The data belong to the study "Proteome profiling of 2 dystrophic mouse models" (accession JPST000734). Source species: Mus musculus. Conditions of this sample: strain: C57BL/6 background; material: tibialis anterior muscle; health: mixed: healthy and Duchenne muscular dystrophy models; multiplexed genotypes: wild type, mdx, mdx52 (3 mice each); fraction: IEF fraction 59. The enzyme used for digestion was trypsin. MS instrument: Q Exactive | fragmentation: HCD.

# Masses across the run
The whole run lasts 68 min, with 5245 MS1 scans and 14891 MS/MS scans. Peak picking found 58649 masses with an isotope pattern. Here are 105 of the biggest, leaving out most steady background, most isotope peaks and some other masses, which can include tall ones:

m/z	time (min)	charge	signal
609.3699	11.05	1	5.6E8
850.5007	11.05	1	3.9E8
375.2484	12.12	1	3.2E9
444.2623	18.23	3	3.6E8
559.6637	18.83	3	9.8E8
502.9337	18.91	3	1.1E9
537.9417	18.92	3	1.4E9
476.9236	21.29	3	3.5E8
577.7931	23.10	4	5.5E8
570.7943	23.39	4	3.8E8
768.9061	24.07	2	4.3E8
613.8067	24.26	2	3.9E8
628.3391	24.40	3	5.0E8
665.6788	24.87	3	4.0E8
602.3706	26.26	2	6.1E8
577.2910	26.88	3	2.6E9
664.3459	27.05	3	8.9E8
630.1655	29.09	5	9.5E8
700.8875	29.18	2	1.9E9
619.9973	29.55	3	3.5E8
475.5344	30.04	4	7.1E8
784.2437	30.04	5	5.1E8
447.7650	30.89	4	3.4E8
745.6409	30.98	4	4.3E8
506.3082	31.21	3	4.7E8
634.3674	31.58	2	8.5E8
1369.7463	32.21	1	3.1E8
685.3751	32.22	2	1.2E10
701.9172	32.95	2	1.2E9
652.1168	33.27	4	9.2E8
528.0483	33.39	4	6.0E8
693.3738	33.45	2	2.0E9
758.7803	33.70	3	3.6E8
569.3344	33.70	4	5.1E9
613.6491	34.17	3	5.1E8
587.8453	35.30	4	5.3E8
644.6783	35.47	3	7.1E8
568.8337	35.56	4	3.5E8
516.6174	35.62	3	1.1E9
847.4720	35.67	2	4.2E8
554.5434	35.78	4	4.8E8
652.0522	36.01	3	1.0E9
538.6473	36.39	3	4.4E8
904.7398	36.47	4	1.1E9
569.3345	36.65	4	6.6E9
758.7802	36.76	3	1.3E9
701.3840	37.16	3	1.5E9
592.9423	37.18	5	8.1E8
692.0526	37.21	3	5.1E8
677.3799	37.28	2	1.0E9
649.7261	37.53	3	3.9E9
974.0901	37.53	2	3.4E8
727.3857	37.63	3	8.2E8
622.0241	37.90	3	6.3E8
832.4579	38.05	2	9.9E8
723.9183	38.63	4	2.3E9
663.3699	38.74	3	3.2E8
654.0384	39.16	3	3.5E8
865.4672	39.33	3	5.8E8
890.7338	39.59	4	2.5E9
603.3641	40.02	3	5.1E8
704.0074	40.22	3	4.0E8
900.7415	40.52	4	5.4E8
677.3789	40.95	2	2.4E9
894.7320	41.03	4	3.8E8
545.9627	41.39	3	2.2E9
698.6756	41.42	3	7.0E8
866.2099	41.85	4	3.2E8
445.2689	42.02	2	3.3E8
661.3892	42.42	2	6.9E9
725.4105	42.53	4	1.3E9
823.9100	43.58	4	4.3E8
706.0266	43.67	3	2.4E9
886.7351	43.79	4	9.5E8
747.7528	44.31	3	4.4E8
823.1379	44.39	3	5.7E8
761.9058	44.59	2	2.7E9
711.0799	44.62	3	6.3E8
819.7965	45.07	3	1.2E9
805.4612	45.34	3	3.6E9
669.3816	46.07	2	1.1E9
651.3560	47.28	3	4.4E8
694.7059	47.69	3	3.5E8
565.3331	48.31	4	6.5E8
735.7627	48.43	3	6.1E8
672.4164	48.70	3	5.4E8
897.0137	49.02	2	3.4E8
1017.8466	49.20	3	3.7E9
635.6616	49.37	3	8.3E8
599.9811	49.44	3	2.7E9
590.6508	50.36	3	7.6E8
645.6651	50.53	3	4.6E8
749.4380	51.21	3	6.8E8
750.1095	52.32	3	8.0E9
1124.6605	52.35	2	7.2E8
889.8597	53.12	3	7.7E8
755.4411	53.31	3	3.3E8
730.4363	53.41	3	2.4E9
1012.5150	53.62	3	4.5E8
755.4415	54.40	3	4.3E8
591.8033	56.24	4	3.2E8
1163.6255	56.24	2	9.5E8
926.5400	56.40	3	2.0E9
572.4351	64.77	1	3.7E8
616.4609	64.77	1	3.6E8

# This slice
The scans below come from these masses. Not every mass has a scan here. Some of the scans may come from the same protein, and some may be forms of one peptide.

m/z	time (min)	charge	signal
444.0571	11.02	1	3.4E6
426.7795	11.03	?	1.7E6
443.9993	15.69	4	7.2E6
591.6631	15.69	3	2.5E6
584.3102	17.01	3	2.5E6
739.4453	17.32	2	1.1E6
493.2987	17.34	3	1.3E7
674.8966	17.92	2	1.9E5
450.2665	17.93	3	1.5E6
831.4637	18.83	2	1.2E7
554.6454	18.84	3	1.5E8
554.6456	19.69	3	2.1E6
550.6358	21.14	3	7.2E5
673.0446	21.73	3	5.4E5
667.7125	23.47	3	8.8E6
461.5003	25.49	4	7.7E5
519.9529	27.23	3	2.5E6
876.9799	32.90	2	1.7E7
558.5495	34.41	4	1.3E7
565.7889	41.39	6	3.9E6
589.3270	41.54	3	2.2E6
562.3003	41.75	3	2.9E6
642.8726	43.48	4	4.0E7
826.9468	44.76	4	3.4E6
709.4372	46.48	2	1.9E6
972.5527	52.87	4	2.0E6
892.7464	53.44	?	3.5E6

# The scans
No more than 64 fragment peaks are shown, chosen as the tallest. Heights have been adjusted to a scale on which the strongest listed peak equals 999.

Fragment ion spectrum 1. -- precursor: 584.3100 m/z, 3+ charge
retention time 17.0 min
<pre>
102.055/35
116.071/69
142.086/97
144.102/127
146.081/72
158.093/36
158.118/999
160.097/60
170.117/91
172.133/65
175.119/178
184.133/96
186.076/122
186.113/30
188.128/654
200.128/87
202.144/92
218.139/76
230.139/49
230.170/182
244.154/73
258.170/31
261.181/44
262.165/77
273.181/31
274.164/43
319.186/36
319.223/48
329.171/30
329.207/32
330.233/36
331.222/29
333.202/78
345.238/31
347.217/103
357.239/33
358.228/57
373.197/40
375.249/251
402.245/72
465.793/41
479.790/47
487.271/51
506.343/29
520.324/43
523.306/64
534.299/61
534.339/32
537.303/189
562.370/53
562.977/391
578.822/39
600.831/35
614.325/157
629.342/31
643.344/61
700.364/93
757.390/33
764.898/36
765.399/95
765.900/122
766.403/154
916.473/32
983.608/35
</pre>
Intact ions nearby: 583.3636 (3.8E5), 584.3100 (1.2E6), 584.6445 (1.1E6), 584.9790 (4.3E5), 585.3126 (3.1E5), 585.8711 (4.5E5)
Interpretation: (tmt)-QENK(tmt)DM(ox)ENLR (0.90)
Annotated peaks: 102.055 = imm E, 158.093 = y1-NH3, 175.119 = y1, 230.170 = tag ion, 330.233 = a1, 358.228 = b1, 402.245 = y3, 479.790 = b4²⁺, 487.271 = b2, 537.303 = b5²⁺, 562.977 = prec-CH4SO³⁺, 614.325 = y5-CH4SO

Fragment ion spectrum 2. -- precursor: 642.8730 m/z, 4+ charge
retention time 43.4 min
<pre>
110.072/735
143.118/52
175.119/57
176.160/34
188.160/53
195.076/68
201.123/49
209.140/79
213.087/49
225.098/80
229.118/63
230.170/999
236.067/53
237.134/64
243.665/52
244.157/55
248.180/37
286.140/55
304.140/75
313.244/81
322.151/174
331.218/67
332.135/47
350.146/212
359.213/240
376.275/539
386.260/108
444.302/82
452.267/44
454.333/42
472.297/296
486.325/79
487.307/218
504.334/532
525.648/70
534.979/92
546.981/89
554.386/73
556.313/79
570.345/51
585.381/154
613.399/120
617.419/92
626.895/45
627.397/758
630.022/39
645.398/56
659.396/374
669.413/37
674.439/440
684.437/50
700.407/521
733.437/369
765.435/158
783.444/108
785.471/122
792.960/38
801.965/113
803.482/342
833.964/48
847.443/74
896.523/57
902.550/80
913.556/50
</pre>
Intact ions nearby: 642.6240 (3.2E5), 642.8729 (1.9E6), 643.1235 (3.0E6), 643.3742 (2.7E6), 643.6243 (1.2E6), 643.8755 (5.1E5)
Interpretation: (tmt)-EIIDM(ox)IK(tmt)PDHVEGIQK(tmt) (0.99)
Annotated peaks: 110.072 = imm H, 201.123 = ID-CO internal, 209.140 = HV-CO internal, 213.087 = PD internal, 229.118 = ID internal, 230.170 = tag ion, 237.134 = HV internal, 244.157 = y2-NH3²⁺, 286.140 = VEG internal, 331.218 = a1, 350.146 = PDH internal, 359.213 = b1, 376.275 = y1, 444.302 = a2, 472.297 = b2, 486.325 = y2-H2O, 487.307 = y2-NH3, 504.334 = y2, 556.313 = b10³⁺, 570.345 = K(tmt)PD internal, 585.381 = b3, 617.419 = y3, 659.396 = b7²⁺, 674.439 = y4, 700.407 = b4, 765.435 = b9²⁺, 783.444 = b5-CH4SO, 785.471 = y5-H2O, 803.482 = y5, 833.964 = b10²⁺, 847.443 = b5, 896.523 = b6-CH4SO, 902.550 = y6

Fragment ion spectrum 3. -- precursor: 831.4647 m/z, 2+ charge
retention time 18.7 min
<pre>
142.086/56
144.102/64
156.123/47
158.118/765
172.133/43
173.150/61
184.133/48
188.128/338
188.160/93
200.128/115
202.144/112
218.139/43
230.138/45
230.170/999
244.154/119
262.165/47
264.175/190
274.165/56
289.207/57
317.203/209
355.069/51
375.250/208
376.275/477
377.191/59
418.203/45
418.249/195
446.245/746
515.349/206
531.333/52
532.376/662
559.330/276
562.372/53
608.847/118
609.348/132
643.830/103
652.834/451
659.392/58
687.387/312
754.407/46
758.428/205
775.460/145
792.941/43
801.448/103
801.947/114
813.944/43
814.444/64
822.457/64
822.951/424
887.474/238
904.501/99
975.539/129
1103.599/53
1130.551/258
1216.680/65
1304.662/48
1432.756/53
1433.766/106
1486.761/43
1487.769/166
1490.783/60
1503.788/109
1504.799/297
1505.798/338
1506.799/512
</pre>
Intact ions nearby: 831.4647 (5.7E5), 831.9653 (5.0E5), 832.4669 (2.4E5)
Interpretation: (tmt)-SEIQAEQDRK(tmt) (0.99)
Annotated peaks: 230.170 = tag ion, 289.207 = a1, 317.203 = b1, 376.275 = y1, 418.249 = a2, 446.245 = b2, 515.349 = y2-NH3, 531.333 = a3, 532.376 = y2, 559.330 = b3, 608.847 = y8²⁺, 609.348 = y8²⁺ isotope, 643.830 = b9²⁺, 659.392 = a4, 687.387 = b4, 758.428 = b5, 775.460 = y4, 822.457 = prec-H2O²⁺, 822.951 = prec-NH3²⁺, 887.474 = b6, 904.501 = y5, 975.539 = y6, 1103.599 = y7, 1130.551 = b8, 1216.680 = y8

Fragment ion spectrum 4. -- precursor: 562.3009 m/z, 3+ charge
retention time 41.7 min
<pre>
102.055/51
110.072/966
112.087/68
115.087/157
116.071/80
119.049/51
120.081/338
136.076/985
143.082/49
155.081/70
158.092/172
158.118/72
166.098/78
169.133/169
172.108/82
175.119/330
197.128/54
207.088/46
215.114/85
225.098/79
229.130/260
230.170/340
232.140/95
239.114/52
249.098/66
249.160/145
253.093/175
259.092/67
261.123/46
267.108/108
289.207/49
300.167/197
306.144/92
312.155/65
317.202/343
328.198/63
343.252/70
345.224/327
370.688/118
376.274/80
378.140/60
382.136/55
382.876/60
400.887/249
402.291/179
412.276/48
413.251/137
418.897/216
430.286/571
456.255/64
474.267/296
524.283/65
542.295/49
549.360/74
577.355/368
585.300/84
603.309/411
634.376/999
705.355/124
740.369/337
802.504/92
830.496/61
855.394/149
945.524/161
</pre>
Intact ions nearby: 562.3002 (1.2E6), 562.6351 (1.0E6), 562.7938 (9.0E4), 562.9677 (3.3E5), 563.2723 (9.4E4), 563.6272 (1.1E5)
Interpretation: (tmt)-SLFGPVDHEELGR (0.99)
Annotated peaks: 102.055 = imm E, 110.072 = imm H, 112.087 = imm R-NH3, 120.081 = imm F, 155.081 = GP internal, 158.092 = y1-NH3, 169.133 = PV-CO internal, 175.119 = y1, 197.128 = PV internal, 215.114 = y2-NH3, 225.098 = DH-CO internal, 230.170 = tag ion, 232.140 = y2, 239.114 = HE-CO internal, 249.098 = HE-H2O internal, 253.093 = DH internal, 259.092 = EE internal, 267.108 = HE internal, 289.207 = a1, 312.155 = PVD internal, 317.202 = b1, 328.198 = y3-NH3, 345.224 = y3, 370.688 = y6²⁺, 382.136 = DHE internal, 402.291 = a2, 412.276 = b2-H2O, 430.286 = b2, 456.255 = y4-H2O, 474.267 = y4, 549.360 = a3, 577.355 = b3, 585.300 = y5-H2O, 603.309 = y5, 634.376 = b4, 740.369 = y6, 802.504 = a6, 830.496 = b6, 855.394 = y7, 945.524 = b7

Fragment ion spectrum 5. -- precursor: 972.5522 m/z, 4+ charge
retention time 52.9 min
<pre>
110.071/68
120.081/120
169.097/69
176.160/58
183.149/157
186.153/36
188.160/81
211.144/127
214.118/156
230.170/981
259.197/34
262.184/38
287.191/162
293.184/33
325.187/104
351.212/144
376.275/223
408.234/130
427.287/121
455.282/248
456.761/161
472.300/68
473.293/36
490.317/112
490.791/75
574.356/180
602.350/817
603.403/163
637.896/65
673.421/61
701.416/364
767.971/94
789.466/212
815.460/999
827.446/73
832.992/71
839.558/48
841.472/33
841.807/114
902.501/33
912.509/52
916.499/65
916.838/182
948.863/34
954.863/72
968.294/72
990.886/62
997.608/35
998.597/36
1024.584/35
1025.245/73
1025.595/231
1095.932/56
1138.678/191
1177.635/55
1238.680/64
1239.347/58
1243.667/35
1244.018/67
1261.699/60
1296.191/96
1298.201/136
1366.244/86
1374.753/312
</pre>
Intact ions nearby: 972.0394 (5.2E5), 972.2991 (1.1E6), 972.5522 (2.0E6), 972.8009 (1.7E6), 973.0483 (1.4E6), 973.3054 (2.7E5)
Interpretation: (tmt)-GPAFVNPLIPENK(tmt)EEEELFK(tmt)QGELNK(tmt) at M+1 (0.99)
Annotated peaks: 120.081 = imm F, 169.097 = PA internal, 183.149 = PL-CO internal, 211.144 = PL internal, 214.118 = VN internal, 230.170 = tag ion, 259.197 = a1, 287.191 = b1, 325.187 = NPL internal, 376.275 = y1, 427.287 = a3, 455.282 = b3, 473.293 = y2-NH3, 490.317 = y2, 574.356 = a4, 602.350 = b4, 603.403 = y3, 637.896 = y7²⁺, 673.421 = a5, 701.416 = b5, 767.971 = y9²⁺, 789.466 = y5, 815.460 = b6, 827.446 = PENK(tmt)E internal, 841.472 = y15³⁺, 841.807 = y15³⁺ isotope, 912.509 = b7, 916.838 = y17³⁺, 997.608 = a8, 1024.584 = y20³⁺, 1025.595 = b8, 1138.678 = b9, 1261.699 = y15²⁺, 1298.201 = b19-NH3²⁺, 1366.244 = y17-NH3²⁺, 1374.753 = y17²⁺

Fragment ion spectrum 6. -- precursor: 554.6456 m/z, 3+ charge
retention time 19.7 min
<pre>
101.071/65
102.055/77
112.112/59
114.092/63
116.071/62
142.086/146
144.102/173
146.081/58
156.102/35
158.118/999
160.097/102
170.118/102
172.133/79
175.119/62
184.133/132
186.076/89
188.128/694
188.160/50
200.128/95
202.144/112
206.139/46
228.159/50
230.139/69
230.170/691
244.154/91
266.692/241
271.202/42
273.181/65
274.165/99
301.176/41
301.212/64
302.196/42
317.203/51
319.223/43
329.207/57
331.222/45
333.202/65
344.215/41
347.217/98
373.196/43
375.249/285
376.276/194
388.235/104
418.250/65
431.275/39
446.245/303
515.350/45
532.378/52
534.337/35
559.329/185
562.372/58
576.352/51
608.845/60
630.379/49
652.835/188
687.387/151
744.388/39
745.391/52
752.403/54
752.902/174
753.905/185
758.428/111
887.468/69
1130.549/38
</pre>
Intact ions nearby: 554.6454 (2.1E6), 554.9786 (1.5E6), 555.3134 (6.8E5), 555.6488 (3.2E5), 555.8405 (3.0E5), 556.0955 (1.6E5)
The same neutral mass as scan 3, at another charge. The peaks in common include scan 3's b3, b4, b5, b6, b8, y1, y2 and y8²⁺.
Interpretation: (tmt)-SEIQAEQDRK(tmt) (0.99)
Annotated peaks: 101.071 = imm Q, 102.055 = imm E, 230.170 = tag ion, 266.692 = y2²⁺, 317.203 = b1, 376.276 = y1, 388.235 = y4²⁺, 418.250 = a2, 446.245 = b2, 515.350 = y2-NH3, 532.378 = y2, 559.329 = b3, 608.845 = y8²⁺, 630.379 = y3-NH3, 687.387 = b4, 758.428 = b5, 887.468 = b6, 1130.549 = b8

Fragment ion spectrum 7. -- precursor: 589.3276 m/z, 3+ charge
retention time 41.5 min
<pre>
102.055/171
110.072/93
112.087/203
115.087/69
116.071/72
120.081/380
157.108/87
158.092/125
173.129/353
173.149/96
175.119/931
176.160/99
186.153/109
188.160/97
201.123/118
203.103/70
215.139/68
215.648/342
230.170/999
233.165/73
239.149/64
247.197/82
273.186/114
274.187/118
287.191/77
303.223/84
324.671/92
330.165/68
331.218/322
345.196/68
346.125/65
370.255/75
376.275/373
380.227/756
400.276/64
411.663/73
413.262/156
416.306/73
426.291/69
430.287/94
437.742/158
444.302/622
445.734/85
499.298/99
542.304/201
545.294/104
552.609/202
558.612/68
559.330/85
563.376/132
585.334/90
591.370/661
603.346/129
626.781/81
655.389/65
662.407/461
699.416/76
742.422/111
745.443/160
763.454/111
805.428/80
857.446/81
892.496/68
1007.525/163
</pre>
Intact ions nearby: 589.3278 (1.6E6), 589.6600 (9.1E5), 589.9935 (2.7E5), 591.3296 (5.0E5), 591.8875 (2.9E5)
Interpretation: (tmt)-TLFATEDSLEVRR (0.98)
Annotated peaks: 102.055 = imm E, 112.087 = imm R-NH3, 120.081 = imm F, 157.108 = y1-H2O, 158.092 = y1-NH3, 173.129 = SL-CO internal, 175.119 = y1, 201.123 = SL internal, 215.648 = y3²⁺, 230.170 = tag ion, 303.223 = a1, 330.165 = SLE internal, 331.218 = b1, 346.125 = TED internal, 380.227 = y6²⁺, 413.262 = y3-NH3, 416.306 = a2, 426.291 = b2-H2O, 430.287 = y3, 437.742 = y7²⁺, 444.302 = b2, 542.304 = y4-NH3, 559.330 = y4, 563.376 = a3, 591.370 = b3, 655.389 = y5-NH3, 662.407 = b4, 742.422 = y6-NH3, 745.443 = b5-H2O, 763.454 = b5, 857.446 = y7-NH3, 892.496 = b6, 1007.525 = b7

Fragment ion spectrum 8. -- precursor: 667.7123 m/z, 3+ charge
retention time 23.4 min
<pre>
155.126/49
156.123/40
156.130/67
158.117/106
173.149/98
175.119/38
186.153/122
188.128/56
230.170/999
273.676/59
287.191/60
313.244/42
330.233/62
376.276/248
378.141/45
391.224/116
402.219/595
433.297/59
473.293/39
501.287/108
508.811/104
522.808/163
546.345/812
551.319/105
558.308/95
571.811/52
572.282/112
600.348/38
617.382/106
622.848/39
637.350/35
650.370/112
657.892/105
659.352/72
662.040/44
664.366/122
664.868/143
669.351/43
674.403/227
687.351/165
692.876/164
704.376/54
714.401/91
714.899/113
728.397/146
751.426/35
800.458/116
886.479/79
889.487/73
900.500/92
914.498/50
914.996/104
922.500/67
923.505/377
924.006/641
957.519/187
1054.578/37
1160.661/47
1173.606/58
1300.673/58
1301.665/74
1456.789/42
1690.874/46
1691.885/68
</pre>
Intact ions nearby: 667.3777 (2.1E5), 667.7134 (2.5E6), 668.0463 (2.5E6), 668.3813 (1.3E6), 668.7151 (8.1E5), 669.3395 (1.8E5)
Interpretation: (tmt)-GDVGEK(tmt)GPEGAP(ox)GK(tmt) (0.90)
Annotated peaks: 230.170 = tag ion, 273.676 = y3²⁺, 287.191 = b1, 376.276 = y1, 402.219 = b2, 433.297 = y2, 473.293 = a3, 501.287 = b3, 522.808 = b6²⁺, 546.345 = y3, 551.319 = b7²⁺, 558.308 = b4, 617.382 = y4, 657.892 = y9²⁺, 659.352 = a5, 662.040 = prec-NH3³⁺, 664.366 = b9²⁺, 664.868 = b9²⁺ isotope, 674.403 = y5, 687.351 = b5, 692.876 = b10²⁺, 728.397 = b11²⁺, 800.458 = y12²⁺, 900.500 = y7, 957.519 = y8

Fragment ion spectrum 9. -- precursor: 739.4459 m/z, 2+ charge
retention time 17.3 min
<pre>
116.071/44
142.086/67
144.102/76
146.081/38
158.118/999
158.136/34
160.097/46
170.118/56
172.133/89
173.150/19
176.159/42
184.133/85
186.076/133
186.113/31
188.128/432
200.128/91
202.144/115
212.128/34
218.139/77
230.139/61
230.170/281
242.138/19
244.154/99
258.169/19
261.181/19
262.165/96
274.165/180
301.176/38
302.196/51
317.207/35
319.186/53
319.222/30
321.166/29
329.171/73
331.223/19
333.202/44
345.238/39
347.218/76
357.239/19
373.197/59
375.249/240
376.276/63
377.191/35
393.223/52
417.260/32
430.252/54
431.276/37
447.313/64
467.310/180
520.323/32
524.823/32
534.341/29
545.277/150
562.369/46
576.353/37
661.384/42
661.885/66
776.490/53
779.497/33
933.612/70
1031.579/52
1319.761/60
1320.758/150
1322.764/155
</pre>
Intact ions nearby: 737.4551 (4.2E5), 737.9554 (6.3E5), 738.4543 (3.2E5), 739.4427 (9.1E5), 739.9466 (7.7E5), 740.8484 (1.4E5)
Interpretation: (tmt)-AEDK(tmt)EAK(tmt) (0.90)
Annotated peaks: 230.170 = tag ion, 376.276 = y1, 430.252 = b2, 447.313 = y2, 467.310 = y4²⁺, 524.823 = y5²⁺, 545.277 = b3, 576.353 = y3, 933.612 = y4, 1031.579 = b5

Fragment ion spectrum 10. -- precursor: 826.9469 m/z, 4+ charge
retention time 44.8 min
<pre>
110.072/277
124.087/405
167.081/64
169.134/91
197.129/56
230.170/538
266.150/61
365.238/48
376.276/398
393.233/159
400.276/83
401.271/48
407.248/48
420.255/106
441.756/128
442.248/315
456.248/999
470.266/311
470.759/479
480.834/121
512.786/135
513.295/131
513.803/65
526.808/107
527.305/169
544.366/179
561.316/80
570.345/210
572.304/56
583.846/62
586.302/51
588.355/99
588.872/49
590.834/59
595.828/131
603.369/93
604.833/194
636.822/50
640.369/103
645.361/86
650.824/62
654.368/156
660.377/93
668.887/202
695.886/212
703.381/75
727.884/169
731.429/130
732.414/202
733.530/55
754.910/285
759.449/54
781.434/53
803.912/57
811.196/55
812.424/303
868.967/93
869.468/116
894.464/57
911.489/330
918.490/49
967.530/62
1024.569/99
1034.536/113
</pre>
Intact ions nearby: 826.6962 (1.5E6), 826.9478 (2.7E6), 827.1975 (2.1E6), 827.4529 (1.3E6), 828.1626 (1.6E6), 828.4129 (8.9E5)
Interpretation: (tmt)-GRPNAADLPSVM(ox)LLN(deam)GDC(cam)SENLK(tmt)K(tmt) at M+1 (0.90)
Annotated peaks: 230.170 = tag ion, 376.276 = y1, 456.248 = b7²⁺, 480.834 = y4²⁺, 512.786 = b8²⁺, 561.316 = b9²⁺, 588.872 = y6²⁺, 595.828 = b10-H2O²⁺, 604.833 = b10²⁺, 645.361 = b11-H2O²⁺, 654.368 = b11²⁺, 660.377 = y7-NH3²⁺, 668.887 = y7²⁺, 727.884 = b12²⁺, 733.530 = y2, 754.910 = y9²⁺, 803.912 = y10-NH3²⁺, 812.424 = y10²⁺, 868.967 = y11²⁺, 869.468 = y11²⁺ isotope, 894.464 = b7-NH3, 911.489 = b7, 1024.569 = b8

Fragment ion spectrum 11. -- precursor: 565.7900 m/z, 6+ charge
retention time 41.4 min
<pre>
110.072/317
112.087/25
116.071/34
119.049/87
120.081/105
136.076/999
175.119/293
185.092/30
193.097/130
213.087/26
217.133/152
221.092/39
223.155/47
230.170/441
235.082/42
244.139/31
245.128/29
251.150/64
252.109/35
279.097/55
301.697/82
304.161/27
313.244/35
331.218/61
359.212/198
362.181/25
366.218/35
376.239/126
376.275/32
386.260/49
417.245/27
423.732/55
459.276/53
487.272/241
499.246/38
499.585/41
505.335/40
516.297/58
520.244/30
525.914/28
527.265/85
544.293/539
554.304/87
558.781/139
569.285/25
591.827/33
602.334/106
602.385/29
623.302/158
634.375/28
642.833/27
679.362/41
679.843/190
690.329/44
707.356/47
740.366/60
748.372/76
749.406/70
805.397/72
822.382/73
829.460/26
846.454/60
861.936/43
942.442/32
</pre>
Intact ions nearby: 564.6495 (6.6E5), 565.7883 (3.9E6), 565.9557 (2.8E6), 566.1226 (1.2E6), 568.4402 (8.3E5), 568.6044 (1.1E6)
Interpretation: (tmt)-EQGYDPFK(tmt)EDLNHLEGYRGEHLER (0.99)
Annotated peaks: 110.072 = imm H, 112.087 = imm R-NH3, 120.081 = imm F, 136.076 = imm Y, 175.119 = y1, 185.092 = DP-CO internal, 193.097 = GY-CO internal, 213.087 = DP internal, 217.133 = PF-CO internal, 221.092 = GY internal, 223.155 = HL-CO internal, 230.170 = tag ion, 245.128 = PF internal, 251.150 = HL internal, 252.109 = NH internal, 279.097 = YD internal, 304.161 = y2, 331.218 = a1, 359.212 = b1, 417.245 = y3, 459.276 = a2, 487.272 = b2, 499.246 = y12³⁺, 499.585 = y12³⁺ isotope, 505.335 = FK(tmt) internal, 516.297 = a3, 527.265 = b3-NH3, 544.293 = b3, 554.304 = y4, 558.781 = y9²⁺, 602.334 = K(tmt)ED internal, 602.385 = PFK(tmt) internal, 623.302 = y10²⁺, 634.375 = FK(tmt)E internal, 679.362 = a4, 679.843 = y11²⁺, 690.329 = b4-NH3, 707.356 = b4, 740.366 = y6, 748.372 = y12²⁺, 749.406 = FK(tmt)ED internal, 805.397 = y13²⁺, 822.382 = b5, 846.454 = PFK(tmt)ED internal, 861.936 = y14²⁺

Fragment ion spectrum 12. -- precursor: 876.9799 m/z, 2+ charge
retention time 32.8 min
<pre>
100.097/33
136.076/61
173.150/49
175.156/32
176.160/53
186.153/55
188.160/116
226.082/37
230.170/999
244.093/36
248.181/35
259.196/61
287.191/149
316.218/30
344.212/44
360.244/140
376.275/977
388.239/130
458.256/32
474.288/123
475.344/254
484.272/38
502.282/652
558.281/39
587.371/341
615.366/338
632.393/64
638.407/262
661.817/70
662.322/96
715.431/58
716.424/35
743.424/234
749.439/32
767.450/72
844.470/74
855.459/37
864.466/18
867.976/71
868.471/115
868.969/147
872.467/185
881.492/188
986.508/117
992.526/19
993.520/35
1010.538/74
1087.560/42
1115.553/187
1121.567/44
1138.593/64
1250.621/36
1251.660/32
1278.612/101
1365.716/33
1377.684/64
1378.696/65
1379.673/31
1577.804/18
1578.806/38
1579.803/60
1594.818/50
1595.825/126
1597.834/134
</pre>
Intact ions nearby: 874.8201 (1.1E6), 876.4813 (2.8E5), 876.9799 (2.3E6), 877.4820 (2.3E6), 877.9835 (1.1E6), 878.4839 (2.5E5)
Interpretation: (tmt)-GTNIQENEYVK(tmt) (0.99)
Annotated peaks: 136.076 = imm Y, 226.082 = EN-H2O internal, 230.170 = tag ion, 244.093 = EN internal, 259.196 = a1, 287.191 = b1, 360.244 = a2, 376.275 = y1, 388.239 = b2, 474.288 = a3, 475.344 = y2, 484.272 = b3-H2O, 502.282 = b3, 587.371 = a4, 615.366 = b4, 638.407 = y3, 715.431 = a5, 743.424 = b5, 749.439 = y4-H2O, 767.450 = y4, 844.470 = a6, 864.466 = y5-NH3, 867.976 = prec-H2O²⁺, 868.471 = prec-NH3²⁺, 868.969 = prec-NH3²⁺ isotope, 872.467 = b6, 881.492 = y5, 986.508 = b7, 992.526 = y6-H2O, 1010.538 = y6, 1087.560 = a8, 1115.553 = b8, 1121.567 = y7-NH3, 1138.593 = y7, 1250.621 = a9, 1278.612 = b9, 1365.716 = y9, 1377.684 = b10, 1378.696 = b10 isotope

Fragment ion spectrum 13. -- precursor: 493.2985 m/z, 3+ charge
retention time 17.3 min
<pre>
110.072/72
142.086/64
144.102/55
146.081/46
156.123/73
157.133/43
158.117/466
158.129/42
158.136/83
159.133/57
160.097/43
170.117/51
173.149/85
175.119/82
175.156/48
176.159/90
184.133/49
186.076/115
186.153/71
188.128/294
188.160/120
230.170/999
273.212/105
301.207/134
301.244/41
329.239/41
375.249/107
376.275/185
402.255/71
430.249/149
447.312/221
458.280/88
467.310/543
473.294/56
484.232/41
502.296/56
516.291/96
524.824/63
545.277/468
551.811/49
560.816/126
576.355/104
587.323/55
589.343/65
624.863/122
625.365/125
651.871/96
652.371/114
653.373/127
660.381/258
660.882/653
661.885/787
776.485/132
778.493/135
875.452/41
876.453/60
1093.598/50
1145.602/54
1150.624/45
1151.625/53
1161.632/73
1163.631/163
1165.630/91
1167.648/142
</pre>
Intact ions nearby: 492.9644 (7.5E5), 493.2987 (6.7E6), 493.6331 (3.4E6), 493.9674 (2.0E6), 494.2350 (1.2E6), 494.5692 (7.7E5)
Same neutral mass as scan 9, at another charge and at about the same time. The peaks in common include scan 9's b2, b3, y1, y2, y3, y4²⁺ and y5²⁺.
Interpretation: (tmt)-AEDK(tmt)EAK(tmt) (0.99)
Annotated peaks: 230.170 = tag ion, 273.212 = a1, 301.207 = b1, 376.275 = y1, 402.255 = a2, 430.249 = b2, 447.312 = y2, 467.310 = y4²⁺, 516.291 = b5²⁺, 524.824 = y5²⁺, 545.277 = b3, 551.811 = b6²⁺, 576.355 = y3, 589.343 = y6²⁺

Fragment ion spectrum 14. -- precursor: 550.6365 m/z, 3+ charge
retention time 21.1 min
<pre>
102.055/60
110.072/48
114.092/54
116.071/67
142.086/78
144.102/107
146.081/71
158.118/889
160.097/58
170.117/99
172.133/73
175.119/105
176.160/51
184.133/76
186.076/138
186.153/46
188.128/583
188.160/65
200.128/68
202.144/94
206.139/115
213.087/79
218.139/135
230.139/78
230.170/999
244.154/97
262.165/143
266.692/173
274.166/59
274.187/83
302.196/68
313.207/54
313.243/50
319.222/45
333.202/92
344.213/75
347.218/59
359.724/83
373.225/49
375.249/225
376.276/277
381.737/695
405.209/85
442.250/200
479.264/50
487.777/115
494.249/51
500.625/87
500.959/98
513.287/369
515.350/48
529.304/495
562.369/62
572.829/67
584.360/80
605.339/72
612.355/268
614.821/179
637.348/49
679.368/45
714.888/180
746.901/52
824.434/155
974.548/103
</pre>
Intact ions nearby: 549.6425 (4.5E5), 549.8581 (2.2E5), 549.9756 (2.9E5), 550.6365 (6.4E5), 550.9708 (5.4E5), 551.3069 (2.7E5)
Interpretation: (tmt)-M(ox)EAVPDTERK(tmt) (0.99)
Annotated peaks: 102.055 = imm E, 230.170 = tag ion, 266.692 = y2²⁺, 373.225 = y4-NH3²⁺, 376.276 = y1, 381.737 = y4²⁺, 442.250 = b2-CH4SO, 479.264 = y6-NH3²⁺, 487.777 = y6²⁺, 513.287 = b3-CH4SO, 515.350 = y2-NH3, 529.304 = prec-CH4SO³⁺, 572.829 = y8²⁺, 612.355 = b4-CH4SO, 637.348 = y9²⁺, 824.434 = b6-CH4SO, 974.548 = y6

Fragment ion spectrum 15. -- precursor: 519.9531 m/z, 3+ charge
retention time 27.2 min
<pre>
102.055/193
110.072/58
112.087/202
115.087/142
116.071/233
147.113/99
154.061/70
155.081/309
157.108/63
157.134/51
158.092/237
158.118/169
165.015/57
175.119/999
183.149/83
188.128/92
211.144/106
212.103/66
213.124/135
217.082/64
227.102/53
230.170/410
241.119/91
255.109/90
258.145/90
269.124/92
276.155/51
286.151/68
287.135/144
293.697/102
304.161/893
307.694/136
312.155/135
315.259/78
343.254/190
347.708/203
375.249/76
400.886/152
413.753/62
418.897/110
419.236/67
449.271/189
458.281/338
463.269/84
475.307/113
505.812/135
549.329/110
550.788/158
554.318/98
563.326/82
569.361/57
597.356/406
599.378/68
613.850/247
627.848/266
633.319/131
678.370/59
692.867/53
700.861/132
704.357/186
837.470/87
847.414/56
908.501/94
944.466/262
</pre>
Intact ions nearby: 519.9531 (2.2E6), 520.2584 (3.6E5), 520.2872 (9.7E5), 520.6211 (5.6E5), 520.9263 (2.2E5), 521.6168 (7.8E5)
Interpretation: (tmt)-IDRPE(me)AISEER (0.90)
Annotated peaks: 102.055 = imm E, 112.087 = imm R-NH3, 157.108 = y1-H2O, 158.092 = y1-NH3, 175.119 = y1, 213.124 = PE(me)-CO internal, 217.082 = SE internal, 230.170 = tag ion, 241.119 = PE(me) internal, 286.151 = y2-H2O, 287.135 = y2-NH3, 304.161 = y2, 307.694 = b3²⁺, 312.155 = PE(me)A internal, 315.259 = a1, 343.254 = b1, 347.708 = b4-NH3²⁺, 419.236 = b5-NH3²⁺, 458.281 = b2, 463.269 = b6²⁺, 550.788 = y9²⁺, 554.318 = b8-H2O²⁺, 563.326 = b8²⁺, 597.356 = b3-NH3, 627.848 = b9²⁺, 633.319 = y5, 704.357 = y6, 837.470 = b5-NH3, 847.414 = y7, 908.501 = b6-NH3, 944.466 = y8

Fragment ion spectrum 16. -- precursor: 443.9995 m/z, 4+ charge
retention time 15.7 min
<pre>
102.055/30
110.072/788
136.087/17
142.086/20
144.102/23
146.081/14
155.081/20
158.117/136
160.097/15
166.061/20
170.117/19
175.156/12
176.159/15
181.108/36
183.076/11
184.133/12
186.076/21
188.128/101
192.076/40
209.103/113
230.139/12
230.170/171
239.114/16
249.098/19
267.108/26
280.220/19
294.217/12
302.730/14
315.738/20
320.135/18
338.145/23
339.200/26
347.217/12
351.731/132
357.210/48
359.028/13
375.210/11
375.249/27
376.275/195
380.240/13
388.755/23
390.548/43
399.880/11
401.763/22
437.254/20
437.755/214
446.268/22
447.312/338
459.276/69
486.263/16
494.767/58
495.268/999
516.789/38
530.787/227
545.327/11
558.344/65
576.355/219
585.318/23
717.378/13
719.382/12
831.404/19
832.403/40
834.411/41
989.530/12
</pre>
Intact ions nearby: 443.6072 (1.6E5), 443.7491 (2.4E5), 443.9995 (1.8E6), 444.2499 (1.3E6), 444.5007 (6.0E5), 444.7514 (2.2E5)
Interpretation: (tmt)-K(tmt)DGDDAHEAK(tmt) (0.99)
Annotated peaks: 102.055 = imm E, 110.072 = imm H, 181.108 = AH-CO internal, 209.103 = AH internal, 230.170 = tag ion, 239.114 = HE-CO internal, 249.098 = HE-H2O internal, 267.108 = HE internal, 294.217 = b1²⁺, 320.135 = AHE-H2O internal, 338.145 = AHE internal, 351.731 = b2²⁺, 357.210 = y4²⁺, 376.275 = y1, 380.240 = b3²⁺, 399.880 = b7³⁺, 437.755 = b4²⁺, 447.312 = y2, 486.263 = b5-H2O²⁺, 495.268 = b5²⁺, 530.787 = b6²⁺, 558.344 = y3-H2O, 576.355 = y3, 989.530 = b5

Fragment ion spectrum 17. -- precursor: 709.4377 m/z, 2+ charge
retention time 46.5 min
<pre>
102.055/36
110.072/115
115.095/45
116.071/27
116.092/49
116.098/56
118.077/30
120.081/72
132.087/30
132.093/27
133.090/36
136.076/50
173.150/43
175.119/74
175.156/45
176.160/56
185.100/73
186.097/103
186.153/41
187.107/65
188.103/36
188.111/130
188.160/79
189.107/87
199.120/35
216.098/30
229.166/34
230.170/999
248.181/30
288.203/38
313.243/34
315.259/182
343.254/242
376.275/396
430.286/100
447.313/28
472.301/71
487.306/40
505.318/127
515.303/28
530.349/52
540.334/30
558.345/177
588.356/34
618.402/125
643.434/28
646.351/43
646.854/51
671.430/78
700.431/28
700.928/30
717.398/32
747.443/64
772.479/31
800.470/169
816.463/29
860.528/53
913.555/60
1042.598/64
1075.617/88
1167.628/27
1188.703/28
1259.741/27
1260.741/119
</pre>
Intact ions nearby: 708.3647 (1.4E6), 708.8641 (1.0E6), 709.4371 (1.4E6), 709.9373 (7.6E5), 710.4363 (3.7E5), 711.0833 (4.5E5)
Interpretation: (tmt)-LSQLELEK(tmt) (0.99)
Annotated peaks: 102.055 = imm E, 230.170 = tag ion, 315.259 = a1, 343.254 = b1, 376.275 = y1, 430.286 = b2, 487.306 = y2-H2O, 505.318 = y2, 530.349 = a3, 540.334 = b3-H2O, 558.345 = b3, 618.402 = y3, 643.434 = a4, 671.430 = b4, 700.431 = prec-H2O²⁺, 700.928 = prec-NH3²⁺, 747.443 = y4, 772.479 = a5, 800.470 = b5, 860.528 = y5, 913.555 = b6, 1042.598 = b7, 1075.617 = y7

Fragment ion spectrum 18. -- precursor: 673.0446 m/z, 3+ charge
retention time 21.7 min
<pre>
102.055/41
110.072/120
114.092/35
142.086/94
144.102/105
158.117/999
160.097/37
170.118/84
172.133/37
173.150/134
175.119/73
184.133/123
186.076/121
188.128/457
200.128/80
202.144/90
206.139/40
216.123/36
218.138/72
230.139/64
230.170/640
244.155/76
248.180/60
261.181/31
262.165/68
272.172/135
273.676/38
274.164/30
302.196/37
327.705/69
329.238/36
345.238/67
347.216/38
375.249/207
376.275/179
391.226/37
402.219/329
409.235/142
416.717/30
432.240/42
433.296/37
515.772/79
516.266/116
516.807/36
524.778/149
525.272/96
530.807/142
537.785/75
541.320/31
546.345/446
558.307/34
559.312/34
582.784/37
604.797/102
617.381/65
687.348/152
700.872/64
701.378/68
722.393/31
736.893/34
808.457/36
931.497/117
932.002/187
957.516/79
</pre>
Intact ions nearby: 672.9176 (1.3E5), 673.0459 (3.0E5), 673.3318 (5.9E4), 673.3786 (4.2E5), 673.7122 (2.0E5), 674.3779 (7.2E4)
Interpretation: (tmt)-GDVGEK(tmt)GP(ox)EGAP(ox)GK(tmt) (0.30)
Annotated peaks: 102.055 = imm E, 230.170 = tag ion, 273.676 = y3²⁺, 376.275 = y1, 402.219 = b2, 433.296 = y2, 546.345 = y3, 558.307 = b4, 617.381 = y4, 687.348 = b5, 700.872 = b10²⁺, 701.378 = b10²⁺ isotope, 808.457 = y12²⁺

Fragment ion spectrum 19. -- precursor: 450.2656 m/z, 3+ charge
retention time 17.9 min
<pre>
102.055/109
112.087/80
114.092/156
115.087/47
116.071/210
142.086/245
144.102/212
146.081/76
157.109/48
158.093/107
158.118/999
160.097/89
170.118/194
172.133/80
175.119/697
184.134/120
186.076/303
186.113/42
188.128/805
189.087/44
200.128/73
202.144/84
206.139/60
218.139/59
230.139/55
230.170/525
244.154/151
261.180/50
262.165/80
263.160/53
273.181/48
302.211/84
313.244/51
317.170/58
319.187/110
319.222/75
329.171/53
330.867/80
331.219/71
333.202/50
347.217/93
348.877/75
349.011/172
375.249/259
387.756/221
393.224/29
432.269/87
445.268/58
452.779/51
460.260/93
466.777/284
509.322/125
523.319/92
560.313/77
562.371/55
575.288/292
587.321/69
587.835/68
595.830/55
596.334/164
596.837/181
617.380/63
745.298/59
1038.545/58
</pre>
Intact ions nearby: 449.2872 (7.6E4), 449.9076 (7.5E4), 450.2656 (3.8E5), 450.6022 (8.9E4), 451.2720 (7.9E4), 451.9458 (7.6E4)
Interpretation: (tmt)-TEDK(tmt)IER (0.99)
Annotated peaks: 102.055 = imm E, 112.087 = imm R-NH3, 157.109 = y1-H2O, 158.093 = y1-NH3, 175.119 = y1, 230.170 = tag ion, 331.219 = b1, 387.756 = y4²⁺, 432.269 = a2, 445.268 = y5²⁺, 460.260 = b2, 466.777 = b4²⁺, 523.319 = b5²⁺, 575.288 = b3, 587.835 = b6²⁺

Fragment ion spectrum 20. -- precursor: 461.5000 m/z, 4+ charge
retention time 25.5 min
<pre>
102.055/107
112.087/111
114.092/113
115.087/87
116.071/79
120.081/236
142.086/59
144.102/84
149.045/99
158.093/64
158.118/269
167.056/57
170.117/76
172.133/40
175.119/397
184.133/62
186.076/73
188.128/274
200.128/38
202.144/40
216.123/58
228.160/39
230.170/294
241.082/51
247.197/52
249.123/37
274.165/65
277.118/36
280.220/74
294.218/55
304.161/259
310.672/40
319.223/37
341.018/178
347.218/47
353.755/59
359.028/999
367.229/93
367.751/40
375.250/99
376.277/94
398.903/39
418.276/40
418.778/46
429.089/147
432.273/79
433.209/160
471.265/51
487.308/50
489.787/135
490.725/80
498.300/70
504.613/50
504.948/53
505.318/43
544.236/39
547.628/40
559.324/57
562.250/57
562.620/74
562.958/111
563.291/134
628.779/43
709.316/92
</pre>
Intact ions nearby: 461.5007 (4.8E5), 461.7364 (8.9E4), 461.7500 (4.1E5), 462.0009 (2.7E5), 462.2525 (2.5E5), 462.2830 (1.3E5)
Interpretation: (tmt)-K(tmt)FEDRFEEER (0.99)
Annotated peaks: 102.055 = imm E, 112.087 = imm R-NH3, 120.081 = imm F, 158.093 = y1-NH3, 175.119 = y1, 230.170 = tag ion, 294.218 = b1²⁺, 304.161 = y2, 367.751 = b2²⁺, 432.273 = b3²⁺, 433.209 = y3, 489.787 = b4²⁺, 490.725 = y7²⁺, 544.236 = y4-H2O, 559.324 = b5-NH3²⁺, 562.250 = y4, 628.779 = y9²⁺, 709.316 = y5

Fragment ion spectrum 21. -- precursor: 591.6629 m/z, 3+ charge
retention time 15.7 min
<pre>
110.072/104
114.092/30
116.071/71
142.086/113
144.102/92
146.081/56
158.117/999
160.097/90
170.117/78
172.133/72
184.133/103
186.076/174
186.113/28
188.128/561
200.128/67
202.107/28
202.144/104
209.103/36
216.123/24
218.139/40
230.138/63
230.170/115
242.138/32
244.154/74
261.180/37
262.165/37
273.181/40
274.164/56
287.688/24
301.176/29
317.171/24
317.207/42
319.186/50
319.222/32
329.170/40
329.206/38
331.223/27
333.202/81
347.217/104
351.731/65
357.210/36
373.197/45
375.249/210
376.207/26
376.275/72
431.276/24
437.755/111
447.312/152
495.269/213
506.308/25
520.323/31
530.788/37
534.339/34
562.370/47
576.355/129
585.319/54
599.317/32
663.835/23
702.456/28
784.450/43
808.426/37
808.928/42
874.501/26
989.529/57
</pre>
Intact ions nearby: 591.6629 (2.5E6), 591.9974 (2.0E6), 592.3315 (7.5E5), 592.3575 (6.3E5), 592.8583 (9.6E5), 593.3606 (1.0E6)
The same neutral mass as scan 16, in a different charge state and at about the same time. Recurring here: scan 16's b4²⁺, b5, b5²⁺, b6²⁺, y1, y2, y3 and y4²⁺.
Interpretation: (tmt)-K(tmt)DGDDAHEAK(tmt) (0.99)
Annotated peaks: 110.072 = imm H, 230.170 = tag ion, 351.731 = b2²⁺, 357.210 = y4²⁺, 376.275 = y1, 437.755 = b4²⁺, 447.312 = y2, 495.269 = b5²⁺, 530.788 = b6²⁺, 576.355 = y3, 599.317 = b7²⁺, 663.835 = b8²⁺, 702.456 = b2, 784.450 = y5, 874.501 = b4, 989.529 = b5

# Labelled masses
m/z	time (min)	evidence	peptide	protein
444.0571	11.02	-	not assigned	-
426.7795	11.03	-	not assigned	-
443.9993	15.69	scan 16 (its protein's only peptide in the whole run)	(tmt)-K(tmt)DGDDAHEAK(tmt)	Itga6 (rests on one peptide)
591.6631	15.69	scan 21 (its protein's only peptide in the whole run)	(tmt)-K(tmt)DGDDAHEAK(tmt)	Itga6 (rests on one peptide)
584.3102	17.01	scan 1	(tmt)-QENK(tmt)DM(ox)ENLR	Ktn1
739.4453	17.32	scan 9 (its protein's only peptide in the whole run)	(tmt)-AEDK(tmt)EAK(tmt)	Asph (or a close relative) (rests on one peptide)
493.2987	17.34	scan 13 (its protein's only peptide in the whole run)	(tmt)-AEDK(tmt)EAK(tmt)	Asph (or a close relative) (rests on one peptide)
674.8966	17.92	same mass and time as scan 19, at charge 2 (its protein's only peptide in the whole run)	(tmt)-TEDK(tmt)IER	Fam120c (rests on one peptide)
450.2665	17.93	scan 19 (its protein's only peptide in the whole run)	(tmt)-TEDK(tmt)IER	Fam120c (rests on one peptide)
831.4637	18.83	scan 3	(tmt)-SEIQAEQDRK(tmt)	Immt
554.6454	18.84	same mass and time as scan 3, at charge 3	(tmt)-SEIQAEQDRK(tmt)	Immt
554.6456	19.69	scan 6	(tmt)-SEIQAEQDRK(tmt)	Immt
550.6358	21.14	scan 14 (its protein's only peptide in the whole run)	(tmt)-M(ox)EAVPDTERK(tmt)	Ube2o (rests on one peptide)
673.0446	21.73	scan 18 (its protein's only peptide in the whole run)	(tmt)-GDVGEK(tmt)GP(ox)EGAP(ox)GK(tmt) (only a guess)	Col2a1, if the peptide is right (rests on one peptide)
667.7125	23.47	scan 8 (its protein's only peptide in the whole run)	(tmt)-GDVGEK(tmt)GPEGAP(ox)GK(tmt)	Col2a1 (rests on one peptide)
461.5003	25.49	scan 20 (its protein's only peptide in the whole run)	(tmt)-K(tmt)FEDRFEEER	Fam13a (rests on one peptide)
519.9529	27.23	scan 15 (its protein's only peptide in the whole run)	(tmt)-IDRPE(me)AISEER	Sar1b (rests on one peptide)
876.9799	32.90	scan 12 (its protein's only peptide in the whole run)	(tmt)-GTNIQENEYVK(tmt)	Pelo (rests on one peptide)
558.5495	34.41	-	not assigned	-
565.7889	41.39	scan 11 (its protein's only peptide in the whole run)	(tmt)-EQGYDPFK(tmt)EDLNHLEGYRGEHLER	Nudt15 (rests on one peptide)
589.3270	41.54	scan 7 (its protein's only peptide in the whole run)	(tmt)-TLFATEDSLEVRR	Myo1c (rests on one peptide)
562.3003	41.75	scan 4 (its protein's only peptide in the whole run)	(tmt)-SLFGPVDHEELGR	Cdkn1c (rests on one peptide)
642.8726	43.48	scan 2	(tmt)-EIIDM(ox)IK(tmt)PDHVEGIQK(tmt)	Ktn1
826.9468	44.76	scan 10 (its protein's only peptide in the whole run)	(tmt)-GRPNAADLPSVM(ox)LLN(deam)GDC(cam)SENLK(tmt)K(tmt) at M+1	Cluh (rests on one peptide)
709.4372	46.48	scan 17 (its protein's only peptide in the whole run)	(tmt)-LSQLELEK(tmt)	Ccdc88c (rests on one peptide)
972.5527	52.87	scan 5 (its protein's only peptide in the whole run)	(tmt)-GPAFVNPLIPENK(tmt)EEEELFK(tmt)QGELNK(tmt) at M+1	Acot9 (rests on one peptide)
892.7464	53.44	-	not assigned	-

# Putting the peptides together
- Scans 1 and 2: 2 peptides of Kinectin (Ktn1, Q61595). These scans cover residues 253-268 and 1170-1179 of its 1327 residues.